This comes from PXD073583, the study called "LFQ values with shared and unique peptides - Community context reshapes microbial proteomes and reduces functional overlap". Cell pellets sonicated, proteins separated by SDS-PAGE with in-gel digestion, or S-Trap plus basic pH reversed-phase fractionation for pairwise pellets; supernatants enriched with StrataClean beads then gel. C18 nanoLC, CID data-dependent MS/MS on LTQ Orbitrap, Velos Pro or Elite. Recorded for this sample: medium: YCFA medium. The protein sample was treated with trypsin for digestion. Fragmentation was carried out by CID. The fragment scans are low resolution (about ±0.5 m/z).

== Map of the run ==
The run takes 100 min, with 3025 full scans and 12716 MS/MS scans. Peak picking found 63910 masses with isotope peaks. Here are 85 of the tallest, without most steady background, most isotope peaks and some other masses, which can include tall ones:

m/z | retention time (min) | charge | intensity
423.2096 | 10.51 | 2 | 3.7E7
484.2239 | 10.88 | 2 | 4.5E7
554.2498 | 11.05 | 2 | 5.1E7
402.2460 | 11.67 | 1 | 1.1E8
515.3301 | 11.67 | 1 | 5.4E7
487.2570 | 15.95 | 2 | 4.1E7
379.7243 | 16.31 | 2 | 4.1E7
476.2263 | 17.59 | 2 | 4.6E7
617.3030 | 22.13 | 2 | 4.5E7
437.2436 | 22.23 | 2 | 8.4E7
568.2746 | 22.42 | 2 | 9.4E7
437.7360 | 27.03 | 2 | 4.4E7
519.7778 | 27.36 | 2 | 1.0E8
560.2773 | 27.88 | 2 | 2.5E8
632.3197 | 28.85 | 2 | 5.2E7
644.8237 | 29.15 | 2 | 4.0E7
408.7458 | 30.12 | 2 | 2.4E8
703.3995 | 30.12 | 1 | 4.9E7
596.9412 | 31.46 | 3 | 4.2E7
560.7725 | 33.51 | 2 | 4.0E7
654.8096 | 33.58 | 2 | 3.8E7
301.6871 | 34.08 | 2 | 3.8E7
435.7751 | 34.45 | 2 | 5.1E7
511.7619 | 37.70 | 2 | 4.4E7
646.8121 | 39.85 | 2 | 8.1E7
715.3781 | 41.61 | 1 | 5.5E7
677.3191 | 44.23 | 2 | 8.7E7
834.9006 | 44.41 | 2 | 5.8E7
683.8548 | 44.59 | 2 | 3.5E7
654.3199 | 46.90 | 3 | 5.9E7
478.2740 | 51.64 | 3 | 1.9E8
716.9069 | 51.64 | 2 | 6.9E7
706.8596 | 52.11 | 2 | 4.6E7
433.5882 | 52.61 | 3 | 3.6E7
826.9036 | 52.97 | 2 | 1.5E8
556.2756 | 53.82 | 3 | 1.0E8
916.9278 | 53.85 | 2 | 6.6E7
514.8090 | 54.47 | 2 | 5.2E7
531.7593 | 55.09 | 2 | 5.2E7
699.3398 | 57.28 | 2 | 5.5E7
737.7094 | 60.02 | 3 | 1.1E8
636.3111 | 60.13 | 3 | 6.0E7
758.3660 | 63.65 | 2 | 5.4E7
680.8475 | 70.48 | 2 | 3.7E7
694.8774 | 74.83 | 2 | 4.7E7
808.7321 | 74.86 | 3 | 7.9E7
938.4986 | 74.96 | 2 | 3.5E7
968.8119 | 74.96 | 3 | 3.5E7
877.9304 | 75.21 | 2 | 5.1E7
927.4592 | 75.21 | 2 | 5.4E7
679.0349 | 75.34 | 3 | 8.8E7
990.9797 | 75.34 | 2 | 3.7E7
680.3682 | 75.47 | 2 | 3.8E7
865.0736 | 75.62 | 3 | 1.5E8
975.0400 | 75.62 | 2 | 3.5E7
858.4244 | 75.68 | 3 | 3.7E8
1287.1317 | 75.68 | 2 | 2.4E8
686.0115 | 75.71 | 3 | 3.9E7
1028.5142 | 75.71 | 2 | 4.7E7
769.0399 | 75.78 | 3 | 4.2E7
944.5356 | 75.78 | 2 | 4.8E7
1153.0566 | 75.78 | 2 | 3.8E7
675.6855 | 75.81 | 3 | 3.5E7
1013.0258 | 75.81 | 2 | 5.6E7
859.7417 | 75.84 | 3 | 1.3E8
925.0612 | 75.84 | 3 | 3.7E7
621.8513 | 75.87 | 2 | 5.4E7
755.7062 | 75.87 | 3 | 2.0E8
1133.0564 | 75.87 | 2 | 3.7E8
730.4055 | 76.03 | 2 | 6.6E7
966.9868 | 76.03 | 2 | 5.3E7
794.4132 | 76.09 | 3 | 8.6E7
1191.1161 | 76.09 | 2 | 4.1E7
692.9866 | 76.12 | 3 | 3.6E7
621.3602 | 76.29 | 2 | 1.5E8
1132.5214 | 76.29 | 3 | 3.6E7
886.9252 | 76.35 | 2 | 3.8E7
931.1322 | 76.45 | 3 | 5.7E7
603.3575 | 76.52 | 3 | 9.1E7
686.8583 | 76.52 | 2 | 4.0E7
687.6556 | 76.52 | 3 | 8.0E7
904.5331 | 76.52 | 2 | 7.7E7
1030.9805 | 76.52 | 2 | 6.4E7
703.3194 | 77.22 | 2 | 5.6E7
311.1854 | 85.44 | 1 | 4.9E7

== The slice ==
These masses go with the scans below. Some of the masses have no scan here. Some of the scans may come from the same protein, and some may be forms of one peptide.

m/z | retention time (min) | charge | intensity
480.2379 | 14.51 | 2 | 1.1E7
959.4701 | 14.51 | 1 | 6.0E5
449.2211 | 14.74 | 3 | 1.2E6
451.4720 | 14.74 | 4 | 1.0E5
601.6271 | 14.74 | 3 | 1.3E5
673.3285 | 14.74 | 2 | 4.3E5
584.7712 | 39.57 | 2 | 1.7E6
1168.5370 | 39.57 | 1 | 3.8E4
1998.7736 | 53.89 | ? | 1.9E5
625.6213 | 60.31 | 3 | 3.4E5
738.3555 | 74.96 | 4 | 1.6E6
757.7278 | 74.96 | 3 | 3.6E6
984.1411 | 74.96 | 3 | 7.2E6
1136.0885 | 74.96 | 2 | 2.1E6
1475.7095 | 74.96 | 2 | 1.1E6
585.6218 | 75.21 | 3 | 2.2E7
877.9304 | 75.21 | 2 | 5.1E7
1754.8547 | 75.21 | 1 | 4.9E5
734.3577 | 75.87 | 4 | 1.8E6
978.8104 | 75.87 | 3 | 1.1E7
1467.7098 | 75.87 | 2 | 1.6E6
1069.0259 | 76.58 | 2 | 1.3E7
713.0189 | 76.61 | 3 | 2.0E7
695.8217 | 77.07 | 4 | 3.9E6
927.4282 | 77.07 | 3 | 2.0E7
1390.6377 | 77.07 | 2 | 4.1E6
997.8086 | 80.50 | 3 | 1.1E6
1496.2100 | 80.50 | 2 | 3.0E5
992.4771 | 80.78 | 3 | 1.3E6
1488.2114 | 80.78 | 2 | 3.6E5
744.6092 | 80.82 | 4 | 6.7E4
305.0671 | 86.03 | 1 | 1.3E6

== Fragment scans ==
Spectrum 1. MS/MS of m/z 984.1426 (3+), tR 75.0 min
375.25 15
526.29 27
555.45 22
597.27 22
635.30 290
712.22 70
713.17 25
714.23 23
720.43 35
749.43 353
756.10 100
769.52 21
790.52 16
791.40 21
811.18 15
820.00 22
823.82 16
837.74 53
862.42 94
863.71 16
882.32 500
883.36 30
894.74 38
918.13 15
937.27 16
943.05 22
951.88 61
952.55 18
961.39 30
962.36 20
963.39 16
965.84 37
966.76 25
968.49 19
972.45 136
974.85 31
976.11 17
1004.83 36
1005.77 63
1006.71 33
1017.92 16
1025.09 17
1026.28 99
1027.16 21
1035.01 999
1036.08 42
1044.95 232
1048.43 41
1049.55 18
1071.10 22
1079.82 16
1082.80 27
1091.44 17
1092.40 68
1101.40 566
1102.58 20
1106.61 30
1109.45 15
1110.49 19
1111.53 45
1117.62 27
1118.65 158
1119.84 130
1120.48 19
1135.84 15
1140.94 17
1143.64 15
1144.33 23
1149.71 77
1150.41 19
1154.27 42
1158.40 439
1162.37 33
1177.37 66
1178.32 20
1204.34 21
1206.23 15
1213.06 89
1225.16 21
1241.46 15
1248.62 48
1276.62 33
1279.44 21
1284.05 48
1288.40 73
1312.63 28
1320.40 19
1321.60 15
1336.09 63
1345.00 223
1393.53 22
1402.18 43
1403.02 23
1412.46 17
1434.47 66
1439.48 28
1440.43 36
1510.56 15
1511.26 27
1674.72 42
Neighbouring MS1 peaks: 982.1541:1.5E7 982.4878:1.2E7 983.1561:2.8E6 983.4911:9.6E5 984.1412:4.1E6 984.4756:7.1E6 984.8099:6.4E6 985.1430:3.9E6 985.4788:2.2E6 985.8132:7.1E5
Fragment annotation: y5 635.30 | y6 +N 749.43 | y7 +L 862.42 | y8 +W 1048.43 | y10 +NN 1276.62 | y13(2+) +QAY 820.00 | y17(2+) 1035.01 | y21(2+) 1213.06 | y22(2+) +A 1248.62 | y23(2+) +A 1284.05 | b6 526.29 | b7 +A 597.27 | b9 +DG 769.52 | b10 +L 882.32 | b14 1312.63 | b17 +QAY 1674.72 | b19(2+) +NN 951.88 | b20(2+) +W 1044.95 | b21(2+) +L 1101.40 | b22(2+) +N 1158.40 | b25(2+) +PYI 1345.00 | b11-18 961.39 | y12(2+) or b16(2+) 756.10 | y17-18(2+) or y17-17(2+) 1026.28 | b10 13C 883.36 | y8 13C 1049.55
Putative peptide: LQAAAAADGLPDM[Oxidation]AQAYNNWLNPYIDK
How sure: 0.99
Protein: Multiple sugar transport system substrate-binding protein (SAMN02745229_01938, A0A1M5Z3V3, Butyrivibrio fibrisolvens)

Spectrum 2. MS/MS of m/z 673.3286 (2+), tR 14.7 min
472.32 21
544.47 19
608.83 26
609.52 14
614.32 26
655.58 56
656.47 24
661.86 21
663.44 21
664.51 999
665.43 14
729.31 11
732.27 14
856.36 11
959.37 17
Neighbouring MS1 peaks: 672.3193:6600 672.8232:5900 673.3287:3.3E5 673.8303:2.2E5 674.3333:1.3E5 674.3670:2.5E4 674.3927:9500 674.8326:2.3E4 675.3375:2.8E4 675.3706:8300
Fragment annotation: y4 472.32 | y6 +AA 614.32 | y11(2+) 608.83 | b6 732.27 | b8-18 856.36 | precursor-18(2+) 664.51
Putative peptide: EEKTEDAAPVEK
How sure: 0.99
Protein: Multiple sugar transport system substrate-binding protein (SAMN02745229_01938, A0A1M5Z3V3, Butyrivibrio fibrisolvens)

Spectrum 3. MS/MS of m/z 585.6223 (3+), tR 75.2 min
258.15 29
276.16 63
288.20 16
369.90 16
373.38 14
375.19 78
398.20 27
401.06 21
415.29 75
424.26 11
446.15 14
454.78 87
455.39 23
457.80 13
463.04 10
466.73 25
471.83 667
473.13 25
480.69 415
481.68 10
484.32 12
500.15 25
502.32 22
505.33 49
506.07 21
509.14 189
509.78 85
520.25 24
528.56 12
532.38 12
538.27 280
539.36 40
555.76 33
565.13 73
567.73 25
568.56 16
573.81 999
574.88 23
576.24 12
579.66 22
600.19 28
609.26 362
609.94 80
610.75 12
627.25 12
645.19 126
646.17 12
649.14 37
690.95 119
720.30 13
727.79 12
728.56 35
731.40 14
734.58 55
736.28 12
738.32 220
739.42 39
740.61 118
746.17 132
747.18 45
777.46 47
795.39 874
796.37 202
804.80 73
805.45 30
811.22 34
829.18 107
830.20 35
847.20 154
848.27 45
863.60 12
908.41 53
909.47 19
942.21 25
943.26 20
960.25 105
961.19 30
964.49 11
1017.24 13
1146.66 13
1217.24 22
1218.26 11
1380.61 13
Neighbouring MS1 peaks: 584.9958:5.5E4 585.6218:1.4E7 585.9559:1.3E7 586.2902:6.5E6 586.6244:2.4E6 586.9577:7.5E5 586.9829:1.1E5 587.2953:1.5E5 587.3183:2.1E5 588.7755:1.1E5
Fragment annotation: y2 +EK 276.16 | y3 +V 375.19 | y4 +Y 538.27 | y5 +A 609.26 | y6 +E 738.32 | y7 +G 795.39 | y7(2+) 398.20 | y8 +I 908.41 | y8(2+) 454.78 | y9(2+) +T 505.33 | y10(2+) +T 555.76 | y13(2+) +EDL 734.58 | b5 645.19 | b6 +T 746.17 | b7 +T 847.20 | b8 +I 960.25 | b8(2+) 480.69 | b9(2+) +G 509.14 | b10(2+) +E 573.81 | b12 +AY 1380.61 | b12(2+) 690.95 | b13(2+) +V 740.61 | b14(2+) +E 804.80 | y2-18 258.15 | y4-18 520.25 | b7-18 829.18 | b7-18(2+) 415.29 | b8-18(2+) 471.83 | b9-18(2+) 500.15 | b11-18(2+) 600.19 | y4 13C 539.36 | b5 13C 646.17 | y6 13C 739.42 | b6 13C 747.18 | y7 13C 796.37 | b7-18 13C 830.20 | b7 13C 848.27 | y8 13C 909.47 | b8 13C 961.19
Putative peptide: TWEDLTTIGEAYVEK
How sure: 0.99
Protein: Multiple sugar transport system substrate-binding protein (SAMN02745229_01938, A0A1M5Z3V3, Butyrivibrio fibrisolvens)

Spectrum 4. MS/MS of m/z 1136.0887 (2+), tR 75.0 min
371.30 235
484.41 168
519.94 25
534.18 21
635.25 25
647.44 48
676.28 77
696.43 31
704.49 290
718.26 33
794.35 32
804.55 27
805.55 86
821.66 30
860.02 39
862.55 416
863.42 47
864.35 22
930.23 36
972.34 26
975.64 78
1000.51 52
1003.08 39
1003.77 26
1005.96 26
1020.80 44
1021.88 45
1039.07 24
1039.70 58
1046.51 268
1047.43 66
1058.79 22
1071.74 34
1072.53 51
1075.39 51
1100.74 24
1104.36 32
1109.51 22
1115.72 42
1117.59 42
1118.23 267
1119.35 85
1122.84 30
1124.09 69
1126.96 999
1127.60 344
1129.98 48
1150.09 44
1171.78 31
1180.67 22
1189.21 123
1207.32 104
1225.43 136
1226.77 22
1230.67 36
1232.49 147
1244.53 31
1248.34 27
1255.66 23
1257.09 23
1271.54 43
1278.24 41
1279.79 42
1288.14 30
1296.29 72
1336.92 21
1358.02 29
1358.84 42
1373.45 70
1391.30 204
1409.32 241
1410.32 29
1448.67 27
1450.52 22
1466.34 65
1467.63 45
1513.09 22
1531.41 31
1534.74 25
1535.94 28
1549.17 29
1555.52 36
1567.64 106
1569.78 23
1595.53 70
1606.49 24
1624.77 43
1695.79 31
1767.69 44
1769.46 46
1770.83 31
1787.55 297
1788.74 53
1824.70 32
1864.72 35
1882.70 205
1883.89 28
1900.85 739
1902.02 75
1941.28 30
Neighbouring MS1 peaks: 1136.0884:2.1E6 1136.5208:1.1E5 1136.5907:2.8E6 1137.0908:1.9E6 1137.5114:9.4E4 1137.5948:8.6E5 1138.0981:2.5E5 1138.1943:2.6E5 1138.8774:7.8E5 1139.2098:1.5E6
Fragment annotation: y3 +PVR 371.30 | y4 +L 484.41 | y5 +Y 647.44 | y6 +G 704.49 | y7 +T 805.55 | y8 +G 862.55 | y9 +I 975.64 | y10 +A 1046.51 | y11 +W 1232.49 | b11 1225.43 | b13 +AI 1409.32 | b15 +GT 1567.64 | b16 +G 1624.77 | b17 +Y 1787.55 | b18 +L 1900.85 | b7-18 718.26 | b11-18 1207.32 | b14-18 1448.67 | b18-18 1882.70 | precursor-18(2+) 1126.96 | y8 13C 863.42 | y10 13C 1047.43 | b13 13C 1410.32 | b17 13C 1788.74 | b18-18 13C 1883.89 | b18 13C 1902.02
Putative peptide: FLTSAESTTTWAIGTGYLPVR
How sure: 0.99
Protein: Multiple sugar transport system substrate-binding protein (SAMN02745229_01938, A0A1M5Z3V3, Butyrivibrio fibrisolvens)

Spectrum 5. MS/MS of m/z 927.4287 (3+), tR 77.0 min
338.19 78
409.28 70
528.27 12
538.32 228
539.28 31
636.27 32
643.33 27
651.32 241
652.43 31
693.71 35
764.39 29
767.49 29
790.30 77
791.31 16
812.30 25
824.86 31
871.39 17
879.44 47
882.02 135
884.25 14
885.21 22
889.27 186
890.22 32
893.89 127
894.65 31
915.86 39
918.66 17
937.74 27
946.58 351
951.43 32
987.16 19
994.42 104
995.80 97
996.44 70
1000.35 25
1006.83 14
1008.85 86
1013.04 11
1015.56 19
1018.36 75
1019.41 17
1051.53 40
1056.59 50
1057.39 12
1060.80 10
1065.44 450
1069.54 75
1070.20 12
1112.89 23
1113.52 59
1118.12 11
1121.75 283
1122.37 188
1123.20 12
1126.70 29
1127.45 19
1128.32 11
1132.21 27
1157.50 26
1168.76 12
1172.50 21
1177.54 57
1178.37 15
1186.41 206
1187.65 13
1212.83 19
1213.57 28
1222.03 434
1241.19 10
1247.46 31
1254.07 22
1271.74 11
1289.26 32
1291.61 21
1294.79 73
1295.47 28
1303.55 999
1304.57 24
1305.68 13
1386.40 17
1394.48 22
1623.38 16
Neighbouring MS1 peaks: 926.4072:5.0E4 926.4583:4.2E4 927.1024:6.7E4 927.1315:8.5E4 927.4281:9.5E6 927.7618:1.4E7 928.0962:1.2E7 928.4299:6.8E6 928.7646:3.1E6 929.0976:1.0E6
Fragment annotation: y2 +YR 338.19 | y4 +EA 538.32 | y5 +I 651.32 | y6 +I 764.39 | y7 +D 879.44 | y8 +D 994.42 | y9 +Y 1157.50 | y10(2+) +N 636.27 | y11(2+) +D 693.71 | y12(2+) +F 767.49 | y13(2+) +D 824.86 | y14(2+) +N 882.02 | y15(2+) +E 946.58 | y16(2+) +V 995.80 | y17(2+) +F 1069.54 | y21(2+) 1291.61 | b6 643.33 | b7 +F 790.30 | b8 +V 889.27 | b9 +E 1018.36 | b11 +ND 1247.46 | b12 +F 1394.48 | b14(2+) +DN 812.30 | b15(2+) +Y 893.89 | b16(2+) +D 951.43 | b17(2+) +D 1008.85 | b18(2+) +I 1065.44 | b19(2+) +I 1121.75 | b20(2+) +E 1186.41 | b21(2+) +A 1222.03 | b22(2+) +Y 1303.55 | b18-18(2+) 1056.59 | y4 13C 539.28 | y5 13C 652.43 | b7 13C 791.31 | b8 13C 890.22 | b9 13C 1019.41
Putative peptide: VVDLTDFVENDFDNYDDIIEAYR
How sure: 0.99
Protein: Multiple sugar transport system substrate-binding protein (SAMN02745229_01938, A0A1M5Z3V3, Butyrivibrio fibrisolvens)

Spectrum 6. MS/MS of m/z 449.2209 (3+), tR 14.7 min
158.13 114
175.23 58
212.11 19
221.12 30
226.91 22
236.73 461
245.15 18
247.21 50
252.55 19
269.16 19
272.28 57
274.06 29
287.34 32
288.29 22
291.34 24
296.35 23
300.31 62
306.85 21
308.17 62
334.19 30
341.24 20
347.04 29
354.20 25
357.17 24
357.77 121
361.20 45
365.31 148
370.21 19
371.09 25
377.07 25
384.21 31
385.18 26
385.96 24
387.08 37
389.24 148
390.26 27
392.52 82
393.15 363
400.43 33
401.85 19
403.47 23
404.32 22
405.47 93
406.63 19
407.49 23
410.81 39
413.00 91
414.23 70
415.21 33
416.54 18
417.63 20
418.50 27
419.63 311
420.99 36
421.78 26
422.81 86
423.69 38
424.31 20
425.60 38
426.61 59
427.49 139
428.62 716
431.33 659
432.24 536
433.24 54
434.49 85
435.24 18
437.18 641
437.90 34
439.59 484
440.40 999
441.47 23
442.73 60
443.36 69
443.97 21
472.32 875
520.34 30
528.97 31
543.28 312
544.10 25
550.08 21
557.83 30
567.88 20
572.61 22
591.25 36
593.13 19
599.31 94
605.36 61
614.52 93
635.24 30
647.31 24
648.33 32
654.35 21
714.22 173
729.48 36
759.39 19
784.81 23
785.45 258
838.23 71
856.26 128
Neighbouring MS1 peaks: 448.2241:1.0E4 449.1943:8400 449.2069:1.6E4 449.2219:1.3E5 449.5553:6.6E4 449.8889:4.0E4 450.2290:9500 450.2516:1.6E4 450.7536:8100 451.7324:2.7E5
Fragment annotation: y4 472.32 | y4(2+) 236.73 | y5 +A 543.28 | y6 +A 614.52 | y7 +D 729.48 | y7(2+) 365.31 | b5-18 599.31 | b7-18 785.45 | y5 13C 544.10
Putative peptide: EEKTEDAAPVEK
How sure: 0.95
Protein: Multiple sugar transport system substrate-binding protein (SAMN02745229_01938, A0A1M5Z3V3, Butyrivibrio fibrisolvens)

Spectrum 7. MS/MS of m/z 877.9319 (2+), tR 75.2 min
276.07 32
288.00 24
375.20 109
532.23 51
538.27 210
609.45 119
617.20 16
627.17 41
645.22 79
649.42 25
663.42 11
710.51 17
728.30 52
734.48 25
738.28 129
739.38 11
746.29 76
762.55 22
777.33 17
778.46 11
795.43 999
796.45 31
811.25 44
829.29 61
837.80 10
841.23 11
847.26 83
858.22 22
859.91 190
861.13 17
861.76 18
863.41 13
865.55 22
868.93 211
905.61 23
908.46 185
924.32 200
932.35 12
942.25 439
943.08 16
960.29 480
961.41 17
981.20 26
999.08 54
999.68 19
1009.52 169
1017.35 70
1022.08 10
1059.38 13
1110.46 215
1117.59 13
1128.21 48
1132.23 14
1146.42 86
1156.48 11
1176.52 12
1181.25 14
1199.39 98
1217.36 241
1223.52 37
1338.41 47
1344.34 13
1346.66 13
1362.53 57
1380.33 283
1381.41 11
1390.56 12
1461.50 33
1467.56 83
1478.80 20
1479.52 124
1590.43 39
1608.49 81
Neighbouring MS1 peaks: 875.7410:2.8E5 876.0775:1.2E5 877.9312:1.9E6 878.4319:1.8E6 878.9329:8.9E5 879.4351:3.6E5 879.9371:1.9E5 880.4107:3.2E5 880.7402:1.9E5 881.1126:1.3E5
Same neutral mass as scan 3, in a different charge state and at about the same time. Recurring here: that scan's y2, y3, y4, y5, y6, y7, y8 and y13(2+).
Fragment annotation: y2 +EK 276.07 | y3 +V 375.20 | y4 +Y 538.27 | y5 +A 609.45 | y6 +E 738.28 | y7 +G 795.43 | y8 +I 908.46 | y9 +T 1009.52 | y10 +T 1110.46 | y11 +L 1223.52 | y12 +D 1338.41 | y13 +E 1467.56 | y13(2+) 734.48 | b2 +TW 288.00 | b4 +ED 532.23 | b5 +L 645.22 | b6 +T 746.29 | b7 +T 847.26 | b8 +I 960.29 | b9 +G 1017.35 | b10 +E 1146.42 | b11 +A 1217.36 | b12 +Y 1380.33 | b13 +V 1479.52 | b14 +E 1608.49 | b5-18 627.17 | b6-18 728.30 | b7-18 829.29 | b8-18 942.25 | b11-18 1199.39 | b12-18 1362.53 | b13-18 1461.50 | precursor-18(2+) 868.93 | y6 13C 739.38 | y7 13C 796.45 | b8-18 13C 943.08 | b8 13C 961.41 | b12 13C 1381.41
Putative peptide: TWEDLTTIGEAYVEK
How sure: 0.99
Protein: Multiple sugar transport system substrate-binding protein (SAMN02745229_01938, A0A1M5Z3V3, Butyrivibrio fibrisolvens)

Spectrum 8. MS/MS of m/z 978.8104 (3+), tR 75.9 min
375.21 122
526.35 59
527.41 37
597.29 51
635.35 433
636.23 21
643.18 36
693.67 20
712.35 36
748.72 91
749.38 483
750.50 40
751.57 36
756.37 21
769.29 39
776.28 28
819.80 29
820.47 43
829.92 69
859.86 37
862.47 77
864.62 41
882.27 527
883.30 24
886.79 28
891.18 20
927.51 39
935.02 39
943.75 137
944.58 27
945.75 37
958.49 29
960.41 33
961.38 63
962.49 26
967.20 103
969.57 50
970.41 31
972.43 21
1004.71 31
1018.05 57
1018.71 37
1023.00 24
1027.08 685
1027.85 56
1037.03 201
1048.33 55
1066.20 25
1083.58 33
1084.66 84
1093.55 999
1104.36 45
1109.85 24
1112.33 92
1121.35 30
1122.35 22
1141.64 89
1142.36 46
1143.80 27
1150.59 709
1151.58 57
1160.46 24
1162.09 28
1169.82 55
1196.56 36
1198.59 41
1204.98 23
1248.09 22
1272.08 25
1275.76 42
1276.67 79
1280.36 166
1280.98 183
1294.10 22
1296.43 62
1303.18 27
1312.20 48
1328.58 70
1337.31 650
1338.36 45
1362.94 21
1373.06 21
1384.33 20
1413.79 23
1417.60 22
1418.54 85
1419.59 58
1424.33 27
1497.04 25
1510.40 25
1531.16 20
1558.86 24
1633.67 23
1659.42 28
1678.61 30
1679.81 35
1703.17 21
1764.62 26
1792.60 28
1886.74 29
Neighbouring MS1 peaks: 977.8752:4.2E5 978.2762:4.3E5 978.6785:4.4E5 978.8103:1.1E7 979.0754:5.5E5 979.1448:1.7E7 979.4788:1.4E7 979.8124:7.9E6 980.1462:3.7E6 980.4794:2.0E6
Relative to scan 1, the neutral mass is about 16.00 Da lighter. The peaks in common include that scan's b6, b7, b9, b10, y5, y6, y7 and y10. Moved by the same mass, divided by the ion's charge: scan 1's b19(2+) to 943.75, b20(2+) to 1037.03, b21(2+) to 1093.55, b22(2+) to 1150.59, b25(2+) to 1337.31.
Fragment annotation: y3 +IDK 375.21 | y5 +PY 635.35 | y6 +N 749.38 | y7 +L 862.47 | y10 +NNW 1276.67 | y17(2+) 1027.08 | y18(2+) +L 1083.58 | y19(2+) +G 1112.33 | b6 526.35 | b7 +A 597.29 | b8 +D 712.35 | b9 +G 769.29 | b10 +L 882.27 | b16(2+) 748.72 | b17(2+) +Y 829.92 | b19(2+) +NN 943.75 | b20(2+) +W 1037.03 | b21(2+) +L 1093.55 | b22(2+) +N 1150.59 | b24(2+) +PY 1280.98 | b25(2+) +I 1337.31 | b21-18(2+) 1084.66 | b22-18(2+) 1141.64 | y5 13C 636.23 | y6 13C 750.50 | b10 13C 883.30
Putative peptide: LQAAAAADGLPDMAQAYNNWLNPYIDK
How sure: 0.99
Protein: Multiple sugar transport system substrate-binding protein (SAMN02745229_01938, A0A1M5Z3V3, Butyrivibrio fibrisolvens)

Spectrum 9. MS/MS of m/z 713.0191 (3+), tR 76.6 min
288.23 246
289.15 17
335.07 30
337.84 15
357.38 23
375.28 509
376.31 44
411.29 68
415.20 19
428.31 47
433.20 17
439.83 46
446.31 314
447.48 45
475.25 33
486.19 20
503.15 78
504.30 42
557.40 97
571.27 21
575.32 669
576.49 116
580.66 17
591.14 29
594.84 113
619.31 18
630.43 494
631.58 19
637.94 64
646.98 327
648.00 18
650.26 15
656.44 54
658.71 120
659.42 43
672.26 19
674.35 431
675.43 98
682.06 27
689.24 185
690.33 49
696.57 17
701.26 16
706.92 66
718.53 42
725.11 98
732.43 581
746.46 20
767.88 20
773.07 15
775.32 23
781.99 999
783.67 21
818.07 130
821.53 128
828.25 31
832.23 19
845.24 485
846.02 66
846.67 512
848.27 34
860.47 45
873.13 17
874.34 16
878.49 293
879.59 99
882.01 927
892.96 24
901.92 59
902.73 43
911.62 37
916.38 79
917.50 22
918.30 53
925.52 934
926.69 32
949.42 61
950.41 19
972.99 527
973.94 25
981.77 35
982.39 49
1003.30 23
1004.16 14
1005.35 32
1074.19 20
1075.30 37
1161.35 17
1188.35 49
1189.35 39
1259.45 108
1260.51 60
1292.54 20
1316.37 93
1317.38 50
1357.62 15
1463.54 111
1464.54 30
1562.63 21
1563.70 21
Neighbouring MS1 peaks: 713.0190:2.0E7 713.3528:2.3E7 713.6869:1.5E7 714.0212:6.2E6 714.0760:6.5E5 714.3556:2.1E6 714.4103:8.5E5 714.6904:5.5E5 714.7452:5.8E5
Fragment annotation: y2 +LR 288.23 | y3 +S 375.28 | y4 +A 446.31 | y5 +E 575.32 | y6 +V 674.35 | y7 +F 821.53 | y7(2+) 411.29 | y8 +G 878.49 | y8(2+) 439.83 | y12(2+) 646.98 | y14(2+) +GV 725.11 | y15(2+) +W 818.07 | y17(2+) +PA 901.92 | b3 +YGN 335.07 | b5 +PA 503.15 | b6 +W 689.24 | b7 +G 746.46 | b11(2+) 594.84 | b12 +A 1259.45 | b12(2+) 630.43 | b13(2+) +G 658.71 | b14 +F 1463.54 | b14(2+) 732.43 | b15 +V 1562.63 | b15(2+) 781.99 | b16(2+) +E 846.67 | b17(2+) +A 882.01 | b18(2+) +S 925.52 | y4-18 428.31 | y5-18 557.40 | y6-18 656.44 | y8-18 860.47 | y17-18(2+) 892.96 | b18-18(2+) 916.38 | b19-18(2+) 972.99 | y3 13C 376.31 | y4 13C 447.48 | y5 13C 576.49 | y6 13C 675.43 | b6 13C 690.33 | y8 13C 879.59 | b12 13C 1260.51 | b14 13C 1464.54 | b15 13C 1563.70
Putative peptide: YGNPAWGVDDLAGFVEASLR
How sure: 0.99
Protein: Multiple sugar transport system substrate-binding protein (SAMN02745229_01938, A0A1M5Z3V3, Butyrivibrio fibrisolvens)

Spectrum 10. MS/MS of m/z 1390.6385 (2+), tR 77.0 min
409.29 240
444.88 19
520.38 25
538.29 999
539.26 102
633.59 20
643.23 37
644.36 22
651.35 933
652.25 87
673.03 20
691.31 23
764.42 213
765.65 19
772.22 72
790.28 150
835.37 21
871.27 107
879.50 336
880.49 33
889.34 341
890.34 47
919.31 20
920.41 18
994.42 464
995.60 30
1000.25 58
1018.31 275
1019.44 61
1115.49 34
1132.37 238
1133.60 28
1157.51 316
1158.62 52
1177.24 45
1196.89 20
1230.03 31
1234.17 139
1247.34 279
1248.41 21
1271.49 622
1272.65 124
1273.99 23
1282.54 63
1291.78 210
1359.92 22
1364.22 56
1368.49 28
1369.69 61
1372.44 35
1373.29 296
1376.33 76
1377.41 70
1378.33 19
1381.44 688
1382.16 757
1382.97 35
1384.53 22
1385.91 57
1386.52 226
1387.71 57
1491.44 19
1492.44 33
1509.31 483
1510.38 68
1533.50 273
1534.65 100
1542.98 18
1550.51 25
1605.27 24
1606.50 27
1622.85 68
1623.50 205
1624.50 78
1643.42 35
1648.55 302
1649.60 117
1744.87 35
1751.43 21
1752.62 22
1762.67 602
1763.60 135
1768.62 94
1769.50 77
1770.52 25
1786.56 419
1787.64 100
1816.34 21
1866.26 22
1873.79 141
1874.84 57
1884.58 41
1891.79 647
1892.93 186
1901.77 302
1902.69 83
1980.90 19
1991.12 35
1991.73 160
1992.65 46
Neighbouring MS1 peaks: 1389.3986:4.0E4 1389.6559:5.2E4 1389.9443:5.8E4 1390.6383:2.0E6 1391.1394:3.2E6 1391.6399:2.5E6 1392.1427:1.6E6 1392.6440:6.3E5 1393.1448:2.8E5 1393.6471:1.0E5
Same neutral mass as scan 5, in a different charge state and at about the same time. The peaks in common include scan 5's b11, y4, y5, y6, y7, y8, y9 and y21(2+).
Fragment annotation: y4 538.29 | y5 +I 651.35 | y6 +I 764.42 | y7 +D 879.50 | y8 +D 994.42 | y9 +Y 1157.51 | y10 +N 1271.49 | y11 +D 1386.52 | y12 +F 1533.50 | y13 +D 1648.55 | y14 +N 1762.67 | y15 +E 1891.79 | y20(2+) 1234.17 | y21(2+) +D 1291.78 | b6 643.23 | b7 +F 790.28 | b8 +V 889.34 | b9 +E 1018.31 | b10 +N 1132.37 | b11 +D 1247.34 | b13 +FD 1509.31 | b14 +N 1623.50 | b15 +Y 1786.56 | b16 +D 1901.77 | y11-18 1368.49 | b7-18 772.22 | b8-18 871.27 | b10-17 1115.49 | b13-18 1491.44 | b13-17 1492.44 | b14-17 1606.50 | b15-18 1768.62 | b16-17 1884.58 | y3 or b4-18 409.29 | y15-18 or a16 1873.79 | precursor-18(2+) 1381.44 | y4 13C 539.26 | y5 13C 652.25 | y7 13C 880.49 | b8 13C 890.34 | y8 13C 995.60 | b9 13C 1019.44 | y9 13C 1158.62 | b11 13C 1248.41 | y10 13C 1272.65 | y11 13C 1387.71 | b13 13C 1510.38 | y12 13C 1534.65 | b14 13C 1624.50 | y13 13C 1649.60 | y14 13C 1763.60 | b15-18 13C 1769.50 | b15 13C 1787.64 | y15 13C 1892.93 | b16 13C 1902.69
Putative peptide: VVDLTDFVENDFDNYDDIIEAYR
How sure: 0.99
Protein: Multiple sugar transport system substrate-binding protein (SAMN02745229_01938, A0A1M5Z3V3, Butyrivibrio fibrisolvens)

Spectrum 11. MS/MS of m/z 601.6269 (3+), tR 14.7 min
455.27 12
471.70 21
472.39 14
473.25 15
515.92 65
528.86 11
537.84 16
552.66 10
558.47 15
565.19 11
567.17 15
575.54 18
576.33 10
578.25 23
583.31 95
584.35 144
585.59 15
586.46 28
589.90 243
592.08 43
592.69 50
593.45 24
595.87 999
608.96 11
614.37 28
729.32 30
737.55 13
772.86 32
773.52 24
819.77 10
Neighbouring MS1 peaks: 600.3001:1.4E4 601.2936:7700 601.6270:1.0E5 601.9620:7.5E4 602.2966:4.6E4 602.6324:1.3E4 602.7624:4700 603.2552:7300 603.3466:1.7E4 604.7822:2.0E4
Fragment annotation: y6 614.37 | y7 +D 729.32 | y14(2+) 772.86 | b10-18(2+) 586.46
Putative peptide: EEAKEEKTEDAAPVEK
How sure: 0.90
Protein: Multiple sugar transport system substrate-binding protein (SAMN02745229_01938, A0A1M5Z3V3, Butyrivibrio fibrisolvens)

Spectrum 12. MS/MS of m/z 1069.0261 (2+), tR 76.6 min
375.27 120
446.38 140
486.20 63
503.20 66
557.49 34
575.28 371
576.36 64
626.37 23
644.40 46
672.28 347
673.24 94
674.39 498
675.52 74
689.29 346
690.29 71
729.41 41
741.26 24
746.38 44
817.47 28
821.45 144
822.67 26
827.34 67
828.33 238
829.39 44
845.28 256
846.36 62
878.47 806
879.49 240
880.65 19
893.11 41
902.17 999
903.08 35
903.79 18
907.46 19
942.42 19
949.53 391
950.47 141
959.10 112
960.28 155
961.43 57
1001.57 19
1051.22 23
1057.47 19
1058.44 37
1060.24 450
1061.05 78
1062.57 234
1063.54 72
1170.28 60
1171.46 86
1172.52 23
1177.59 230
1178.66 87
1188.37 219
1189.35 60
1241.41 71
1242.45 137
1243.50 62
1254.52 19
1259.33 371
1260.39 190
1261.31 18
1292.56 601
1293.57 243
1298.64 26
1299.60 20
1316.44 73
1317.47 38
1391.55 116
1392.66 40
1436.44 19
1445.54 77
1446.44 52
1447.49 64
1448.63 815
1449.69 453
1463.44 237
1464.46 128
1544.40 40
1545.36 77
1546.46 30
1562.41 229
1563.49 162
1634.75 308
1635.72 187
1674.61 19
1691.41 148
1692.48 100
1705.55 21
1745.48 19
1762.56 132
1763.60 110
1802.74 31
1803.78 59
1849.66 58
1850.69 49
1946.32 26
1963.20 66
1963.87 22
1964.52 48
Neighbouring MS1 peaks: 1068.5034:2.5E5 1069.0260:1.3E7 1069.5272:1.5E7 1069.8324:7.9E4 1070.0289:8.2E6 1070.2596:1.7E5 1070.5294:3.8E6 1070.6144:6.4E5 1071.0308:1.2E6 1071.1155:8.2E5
Same neutral mass as scan 9, at another charge and at about the same time. Recurring here: that scan's b14, y3, y4, y5, y6, y7, y8 and y17(2+).
Fragment annotation: y3 +SLR 375.27 | y4 +A 446.38 | y5 +E 575.28 | y6 +V 674.39 | y7 +F 821.45 | y8 +G 878.47 | y9 +A 949.53 | y10 +L 1062.57 | y11 +D 1177.59 | y12 +D 1292.56 | y13 +V 1391.55 | y14 +G 1448.63 | y15 +W 1634.75 | y17 +PA 1802.74 | y17(2+) 902.17 | y18(2+) +N 959.10 | b5 503.20 | b6 +W 689.29 | b7 +G 746.38 | b8 +V 845.28 | b9 +D 960.28 | b11 +DL 1188.37 | b12 +A 1259.33 | b13 +G 1316.44 | b14 +F 1463.44 | b17 +VEA 1762.56 | b18 +S 1849.66 | b5-17 486.20 | b6-17 672.28 | b7-17 729.41 | b8-18 827.34 | b8-17 828.33 | b9-18 942.42 | b10-18 1057.47 | b10-17 1058.44 | b11-17 1171.46 | b12-18 1241.41 | b12-17 1242.45 | b13-18 1298.64 | b14-18 1445.54 | b16-17 1674.61 | a8 817.47 | precursor-18(2+) 1060.24 | y5 13C 576.36 | b6-17 13C 673.24 | y6 13C 675.52 | b6 13C 690.29 | b8-17 13C 829.39 | b8 13C 846.36 | y8 13C 879.49 | y9 13C 950.47 | b9 13C 961.43 | y10 13C 1063.54 | b11-17 13C 1172.52 | y11 13C 1178.66 | b11 13C 1189.35 | b12-17 13C 1243.50 | b12 13C 1260.39 | y12 13C 1293.57 | b13 13C 1317.47 | y13 13C 1392.66 | y14 13C 1449.69 | b14 13C 1464.46 | y15 13C 1635.72 | b17 13C 1763.60 | b18 13C 1850.69
Putative peptide: YGNPAWGVDDLAGFVEASLR
How sure: 0.99
Protein: Multiple sugar transport system substrate-binding protein (SAMN02745229_01938, A0A1M5Z3V3, Butyrivibrio fibrisolvens)

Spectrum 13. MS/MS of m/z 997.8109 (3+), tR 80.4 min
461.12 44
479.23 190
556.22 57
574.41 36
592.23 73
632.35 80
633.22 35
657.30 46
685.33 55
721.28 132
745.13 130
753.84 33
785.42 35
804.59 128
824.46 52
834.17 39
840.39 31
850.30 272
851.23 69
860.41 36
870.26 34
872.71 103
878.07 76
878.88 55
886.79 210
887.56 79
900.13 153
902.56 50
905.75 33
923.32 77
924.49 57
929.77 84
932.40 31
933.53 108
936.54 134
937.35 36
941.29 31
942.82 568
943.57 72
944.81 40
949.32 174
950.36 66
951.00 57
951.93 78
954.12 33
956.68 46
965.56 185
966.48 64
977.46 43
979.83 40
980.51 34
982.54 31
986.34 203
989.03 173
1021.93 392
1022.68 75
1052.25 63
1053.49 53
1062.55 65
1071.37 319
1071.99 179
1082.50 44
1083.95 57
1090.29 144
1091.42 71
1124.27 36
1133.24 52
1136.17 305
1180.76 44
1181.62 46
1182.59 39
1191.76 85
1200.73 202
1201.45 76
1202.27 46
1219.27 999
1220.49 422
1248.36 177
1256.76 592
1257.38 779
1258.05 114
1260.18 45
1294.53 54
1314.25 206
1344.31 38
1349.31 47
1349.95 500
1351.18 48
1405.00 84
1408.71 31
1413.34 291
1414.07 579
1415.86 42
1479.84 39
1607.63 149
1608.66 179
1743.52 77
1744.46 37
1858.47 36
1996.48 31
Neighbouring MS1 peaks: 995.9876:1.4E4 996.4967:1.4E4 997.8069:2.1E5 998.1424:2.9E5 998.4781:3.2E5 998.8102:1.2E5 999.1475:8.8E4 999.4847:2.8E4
Fragment annotation: y4 479.23 | y5 +I 592.23 | y6 +E 721.28 | y7 +E 850.30 | y8 +V 949.32 | y11 +DAL 1248.36 | b5 632.35 | b6 +L 745.13 | b7 +D 860.41 | b9 +ET 1090.29 | b10 +E 1219.27 | b15 1743.52 | b15(2+) 872.71 | b16(2+) +D 929.77 | b17(2+) +A 965.56 | b18(2+) +L 1021.93 | b19(2+) +V 1071.37 | b20(2+) +E 1136.17 | b21(2+) +E 1200.73 | b22(2+) +I 1257.38 | b23(2+) +N 1314.25 | b24(2+) +A 1349.95 | b25(2+) +Q 1414.07 | y4-18 461.12 | b10-18 1201.45 | b25-18(2+) or b25-17(2+) 1405.00 | b5 13C 633.22 | y7 13C 851.23 | y8 13C 950.36 | b9 13C 1091.42 | b10-18 13C 1202.27 | b15 13C 1744.46
Putative peptide: M[Oxidation]EELILDETEPQDALDALVEEINAQF
How sure: 0.99
Protein: Multiple sugar transport system substrate-binding protein (SAMN02745229_01938, A0A1M5Z3V3, Butyrivibrio fibrisolvens)

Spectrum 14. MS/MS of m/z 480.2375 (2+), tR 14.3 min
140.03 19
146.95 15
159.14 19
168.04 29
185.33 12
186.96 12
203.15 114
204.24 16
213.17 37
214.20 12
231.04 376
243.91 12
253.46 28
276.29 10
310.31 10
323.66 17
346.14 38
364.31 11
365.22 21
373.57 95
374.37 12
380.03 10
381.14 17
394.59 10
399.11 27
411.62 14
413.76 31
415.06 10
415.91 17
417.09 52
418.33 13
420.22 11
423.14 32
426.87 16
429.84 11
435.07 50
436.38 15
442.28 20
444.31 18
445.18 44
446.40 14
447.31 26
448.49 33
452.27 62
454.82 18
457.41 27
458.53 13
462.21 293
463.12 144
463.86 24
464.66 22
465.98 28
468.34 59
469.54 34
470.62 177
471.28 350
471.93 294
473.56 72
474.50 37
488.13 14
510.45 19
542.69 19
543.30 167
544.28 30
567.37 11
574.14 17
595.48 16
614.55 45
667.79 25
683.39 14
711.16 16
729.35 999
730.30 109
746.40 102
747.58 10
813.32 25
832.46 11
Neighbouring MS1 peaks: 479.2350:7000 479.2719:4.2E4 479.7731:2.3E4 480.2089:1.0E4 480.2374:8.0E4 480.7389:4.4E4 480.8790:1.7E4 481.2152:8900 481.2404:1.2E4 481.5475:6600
Compared with scan 6, this peptide measures about 386.18 Da lighter. Shared peaks include scan 6's y5, y7 and y7(2+).
Fragment annotation: y5 543.30 | y7 +DA 729.35 | y7(2+) 365.22 | b2 +TE 231.04 | b3 +D 346.14 | b4 +A 417.09 | b8 813.32 | b2-18 213.17 | b4-18 399.11 | a2 203.15 | precursor-18(2+) 471.28 | y5 13C 544.28 | y7 13C 730.30
Putative peptide: TEDAAPVEK
How sure: 0.99
Protein: Multiple sugar transport system substrate-binding protein (SAMN02745229_01938, A0A1M5Z3V3, Butyrivibrio fibrisolvens)

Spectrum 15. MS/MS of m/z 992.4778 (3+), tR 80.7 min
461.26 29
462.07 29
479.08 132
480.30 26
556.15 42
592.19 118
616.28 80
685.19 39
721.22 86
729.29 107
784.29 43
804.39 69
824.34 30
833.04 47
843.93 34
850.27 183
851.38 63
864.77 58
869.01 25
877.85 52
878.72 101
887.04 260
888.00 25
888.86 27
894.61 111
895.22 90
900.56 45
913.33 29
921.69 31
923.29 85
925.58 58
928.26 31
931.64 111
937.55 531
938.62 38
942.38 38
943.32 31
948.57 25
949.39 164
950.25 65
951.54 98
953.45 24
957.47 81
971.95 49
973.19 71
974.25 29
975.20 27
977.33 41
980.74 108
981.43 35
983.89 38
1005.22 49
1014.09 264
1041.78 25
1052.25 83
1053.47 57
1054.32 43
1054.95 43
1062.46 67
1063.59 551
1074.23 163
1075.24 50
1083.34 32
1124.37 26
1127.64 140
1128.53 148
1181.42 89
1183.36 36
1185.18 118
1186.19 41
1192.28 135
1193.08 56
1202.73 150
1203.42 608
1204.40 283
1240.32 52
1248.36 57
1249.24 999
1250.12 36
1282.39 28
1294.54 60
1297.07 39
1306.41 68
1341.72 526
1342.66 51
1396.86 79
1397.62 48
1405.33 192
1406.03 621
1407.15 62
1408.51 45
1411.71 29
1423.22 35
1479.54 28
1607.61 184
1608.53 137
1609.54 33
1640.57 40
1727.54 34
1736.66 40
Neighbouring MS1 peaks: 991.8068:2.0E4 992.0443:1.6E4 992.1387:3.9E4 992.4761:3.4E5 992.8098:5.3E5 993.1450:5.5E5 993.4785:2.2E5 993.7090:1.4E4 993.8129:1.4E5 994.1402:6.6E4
Relative to scan 13, this peptide measures about 16.00 Da lighter. Shared peaks include scan 13's y4, y5, y6, y7 and y8. Moved by the same mass, divided by the ion's charge: that scan's b5 to 616.28, b6 to 729.29, b10 to 1203.42, b17(2+) to 957.47, b18(2+) to 1014.09.
Fragment annotation: y4 479.08 | y5 +I 592.19 | y6 +E 721.22 | y7 +E 850.27 | y8 +V 949.39 | y9 +L 1062.46 | b5 616.28 | b6 +L 729.29 | b10 1203.42 | b17(2+) 957.47 | b18(2+) +L 1014.09 | b19(2+) +V 1063.59 | b20(2+) +E 1128.53 | b21(2+) +E 1192.28 | b22(2+) +I 1249.24 | b24(2+) +NA 1341.72 | b25(2+) +Q 1406.03 | y7 13C 851.38 | y8 13C 950.25 | b10 13C 1204.40
Putative peptide: MEELILDETEPQDALDALVEEINAQF
How sure: 0.99
Protein: Multiple sugar transport system substrate-binding protein (SAMN02745229_01938, A0A1M5Z3V3, Butyrivibrio fibrisolvens)

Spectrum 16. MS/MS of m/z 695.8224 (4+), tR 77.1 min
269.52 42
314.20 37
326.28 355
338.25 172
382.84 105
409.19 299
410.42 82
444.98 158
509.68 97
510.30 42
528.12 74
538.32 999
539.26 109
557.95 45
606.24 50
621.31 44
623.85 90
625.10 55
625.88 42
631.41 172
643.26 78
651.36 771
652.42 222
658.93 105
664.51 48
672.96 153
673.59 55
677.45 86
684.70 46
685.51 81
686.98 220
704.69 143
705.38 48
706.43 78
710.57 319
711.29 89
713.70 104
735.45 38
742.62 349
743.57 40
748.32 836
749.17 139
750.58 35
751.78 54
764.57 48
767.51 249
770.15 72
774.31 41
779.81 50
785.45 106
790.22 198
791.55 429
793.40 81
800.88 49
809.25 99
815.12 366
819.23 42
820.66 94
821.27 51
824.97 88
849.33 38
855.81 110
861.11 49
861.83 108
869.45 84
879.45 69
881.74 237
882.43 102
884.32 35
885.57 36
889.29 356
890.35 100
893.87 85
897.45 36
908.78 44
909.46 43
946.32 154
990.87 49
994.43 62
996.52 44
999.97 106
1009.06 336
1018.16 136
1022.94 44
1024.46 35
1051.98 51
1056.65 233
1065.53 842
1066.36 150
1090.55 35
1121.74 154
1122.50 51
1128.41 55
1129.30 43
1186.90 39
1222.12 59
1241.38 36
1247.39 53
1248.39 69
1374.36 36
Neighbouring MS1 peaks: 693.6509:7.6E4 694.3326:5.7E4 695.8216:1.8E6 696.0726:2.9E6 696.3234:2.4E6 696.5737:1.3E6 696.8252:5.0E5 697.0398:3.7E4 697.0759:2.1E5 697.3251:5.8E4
The same neutral mass as scan 10, at another charge and at about the same time. The peaks in common include scan 10's b6, b7, b8, y4, y5, y6, y7 and y8.
Fragment annotation: y2 +YR 338.25 | y3 +A 409.19 | y4 +E 538.32 | y5 +I 651.36 | y5(2+) 326.28 | y6 +I 764.57 | y6(2+) 382.84 | y7 +D 879.45 | y8 +D 994.43 | y12(2+) 767.51 | y13(2+) +D 824.97 | y14(2+) +N 881.74 | y15(2+) +E 946.32 | b3 +VVD 314.20 | b6 +LTD 643.26 | b7 +F 790.22 | b8 +V 889.29 | b15(2+) 893.87 | b17(2+) +DD 1009.06 | b18(2+) +I 1065.53 | b21(2+) +IEA 1222.12 | b5-18 510.30 | b17-18(2+) 999.97 | b18-18(2+) 1056.65 | y4 13C 539.26 | y5 13C 652.42 | b8 13C 890.35
Putative peptide: VVDLTDFVENDFDNYDDIIEAYR
How sure: 0.99
Protein: Multiple sugar transport system substrate-binding protein (SAMN02745229_01938, A0A1M5Z3V3, Butyrivibrio fibrisolvens)

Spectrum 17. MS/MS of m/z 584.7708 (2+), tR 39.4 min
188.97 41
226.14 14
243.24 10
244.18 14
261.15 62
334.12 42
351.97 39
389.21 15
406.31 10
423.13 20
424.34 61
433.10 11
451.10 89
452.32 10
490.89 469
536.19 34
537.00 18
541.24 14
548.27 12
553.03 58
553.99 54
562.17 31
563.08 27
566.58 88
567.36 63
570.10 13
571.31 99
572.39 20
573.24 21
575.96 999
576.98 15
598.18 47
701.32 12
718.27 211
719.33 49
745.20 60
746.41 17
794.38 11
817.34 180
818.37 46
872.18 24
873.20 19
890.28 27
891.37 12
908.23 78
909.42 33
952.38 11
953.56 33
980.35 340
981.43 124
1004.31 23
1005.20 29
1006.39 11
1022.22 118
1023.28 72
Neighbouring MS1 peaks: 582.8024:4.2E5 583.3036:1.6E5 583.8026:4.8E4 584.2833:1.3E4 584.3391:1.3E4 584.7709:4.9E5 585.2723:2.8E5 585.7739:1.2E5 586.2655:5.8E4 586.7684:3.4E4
Fragment annotation: y2 +NK 261.15 | y4 +FY 571.31 | y5 +M[Oxidation] 718.27 | y6 +V 817.34 | y7 +Y 980.35 | y7(2+) 490.89 | b2 +ST 188.97 | b3 +Y 351.97 | b4 +V 451.10 | b5 +M[Oxidation] 598.18 | b6 +F 745.20 | b7 +Y 908.23 | b8 +N 1022.22 | b3-18 334.12 | b7-18 890.28 | b8-18 1004.31 | precursor-18(2+) 575.96 | y4 13C 572.39 | y5 13C 719.33 | y6 13C 818.37 | b7-18 13C 891.37 | b7 13C 909.42 | y7 13C 981.43 | b8 13C 1023.28
Putative peptide: STYVM[Oxidation]FYNK
How sure: 0.99
Protein: Multiple sugar transport system substrate-binding protein (SAMN02745229_01938, A0A1M5Z3V3, Butyrivibrio fibrisolvens)

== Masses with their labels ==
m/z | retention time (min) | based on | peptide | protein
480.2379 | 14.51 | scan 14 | TEDAAPVEK | Multiple sugar transport system substrate-binding protein (A0A1M5Z3V3)
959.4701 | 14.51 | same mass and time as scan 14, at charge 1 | TEDAAPVEK | Multiple sugar transport system substrate-binding protein (A0A1M5Z3V3)
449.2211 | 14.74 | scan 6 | EEKTEDAAPVEK | Multiple sugar transport system substrate-binding protein (A0A1M5Z3V3)
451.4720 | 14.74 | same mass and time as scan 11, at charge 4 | EEAKEEKTEDAAPVEK | Multiple sugar transport system substrate-binding protein (A0A1M5Z3V3)
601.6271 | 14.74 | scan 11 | EEAKEEKTEDAAPVEK | Multiple sugar transport system substrate-binding protein (A0A1M5Z3V3)
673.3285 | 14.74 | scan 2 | EEKTEDAAPVEK | Multiple sugar transport system substrate-binding protein (A0A1M5Z3V3)
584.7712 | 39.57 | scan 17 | STYVM[Oxidation]FYNK | Multiple sugar transport system substrate-binding protein (A0A1M5Z3V3)
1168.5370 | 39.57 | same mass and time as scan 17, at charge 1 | STYVM[Oxidation]FYNK | Multiple sugar transport system substrate-binding protein (A0A1M5Z3V3)
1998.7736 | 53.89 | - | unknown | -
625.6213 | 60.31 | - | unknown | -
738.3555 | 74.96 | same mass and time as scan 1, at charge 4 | LQAAAAADGLPDM[Oxidation]AQAYNNWLNPYIDK | Multiple sugar transport system substrate-binding protein (A0A1M5Z3V3)
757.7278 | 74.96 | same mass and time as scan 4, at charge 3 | FLTSAESTTTWAIGTGYLPVR | Multiple sugar transport system substrate-binding protein (A0A1M5Z3V3)
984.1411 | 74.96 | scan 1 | LQAAAAADGLPDM[Oxidation]AQAYNNWLNPYIDK | Multiple sugar transport system substrate-binding protein (A0A1M5Z3V3)
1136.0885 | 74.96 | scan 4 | FLTSAESTTTWAIGTGYLPVR | Multiple sugar transport system substrate-binding protein (A0A1M5Z3V3)
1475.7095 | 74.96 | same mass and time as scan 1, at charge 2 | LQAAAAADGLPDM[Oxidation]AQAYNNWLNPYIDK | Multiple sugar transport system substrate-binding protein (A0A1M5Z3V3)
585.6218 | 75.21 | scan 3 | TWEDLTTIGEAYVEK | Multiple sugar transport system substrate-binding protein (A0A1M5Z3V3)
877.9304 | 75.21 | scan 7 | TWEDLTTIGEAYVEK | Multiple sugar transport system substrate-binding protein (A0A1M5Z3V3)
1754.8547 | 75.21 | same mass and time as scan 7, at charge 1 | TWEDLTTIGEAYVEK | Multiple sugar transport system substrate-binding protein (A0A1M5Z3V3)
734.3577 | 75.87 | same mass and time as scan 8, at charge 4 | LQAAAAADGLPDMAQAYNNWLNPYIDK | Multiple sugar transport system substrate-binding protein (A0A1M5Z3V3)
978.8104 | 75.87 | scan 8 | LQAAAAADGLPDMAQAYNNWLNPYIDK | Multiple sugar transport system substrate-binding protein (A0A1M5Z3V3)
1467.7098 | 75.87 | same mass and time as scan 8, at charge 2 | LQAAAAADGLPDMAQAYNNWLNPYIDK | Multiple sugar transport system substrate-binding protein (A0A1M5Z3V3)
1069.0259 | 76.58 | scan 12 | YGNPAWGVDDLAGFVEASLR | Multiple sugar transport system substrate-binding protein (A0A1M5Z3V3)
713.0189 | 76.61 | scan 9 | YGNPAWGVDDLAGFVEASLR | Multiple sugar transport system substrate-binding protein (A0A1M5Z3V3)
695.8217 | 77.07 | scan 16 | VVDLTDFVENDFDNYDDIIEAYR | Multiple sugar transport system substrate-binding protein (A0A1M5Z3V3)
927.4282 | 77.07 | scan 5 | VVDLTDFVENDFDNYDDIIEAYR | Multiple sugar transport system substrate-binding protein (A0A1M5Z3V3)
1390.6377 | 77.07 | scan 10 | VVDLTDFVENDFDNYDDIIEAYR | Multiple sugar transport system substrate-binding protein (A0A1M5Z3V3)
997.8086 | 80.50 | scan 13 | M[Oxidation]EELILDETEPQDALDALVEEINAQF | Multiple sugar transport system substrate-binding protein (A0A1M5Z3V3)
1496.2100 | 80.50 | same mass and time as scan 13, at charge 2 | M[Oxidation]EELILDETEPQDALDALVEEINAQF | Multiple sugar transport system substrate-binding protein (A0A1M5Z3V3)
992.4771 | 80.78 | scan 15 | MEELILDETEPQDALDALVEEINAQF | Multiple sugar transport system substrate-binding protein (A0A1M5Z3V3)
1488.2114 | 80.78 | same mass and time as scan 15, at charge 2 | MEELILDETEPQDALDALVEEINAQF | Multiple sugar transport system substrate-binding protein (A0A1M5Z3V3)
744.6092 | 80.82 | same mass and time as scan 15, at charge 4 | MEELILDETEPQDALDALVEEINAQF | Multiple sugar transport system substrate-binding protein (A0A1M5Z3V3)
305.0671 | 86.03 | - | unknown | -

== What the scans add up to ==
- Scans 1, 2, 3, 4, 5, 6, 7, 8, 9, 10, 11, 12, 13, 14, 15, 16 and 17: 10 peptides of Multiple sugar transport system substrate-binding protein (SAMN02745229_01938, A0A1M5Z3V3, Butyrivibrio fibrisolvens). These scans cover residues 49-64, 117-166, 183-191, 204-238, 350-370 and 420-445 of its 445 residues.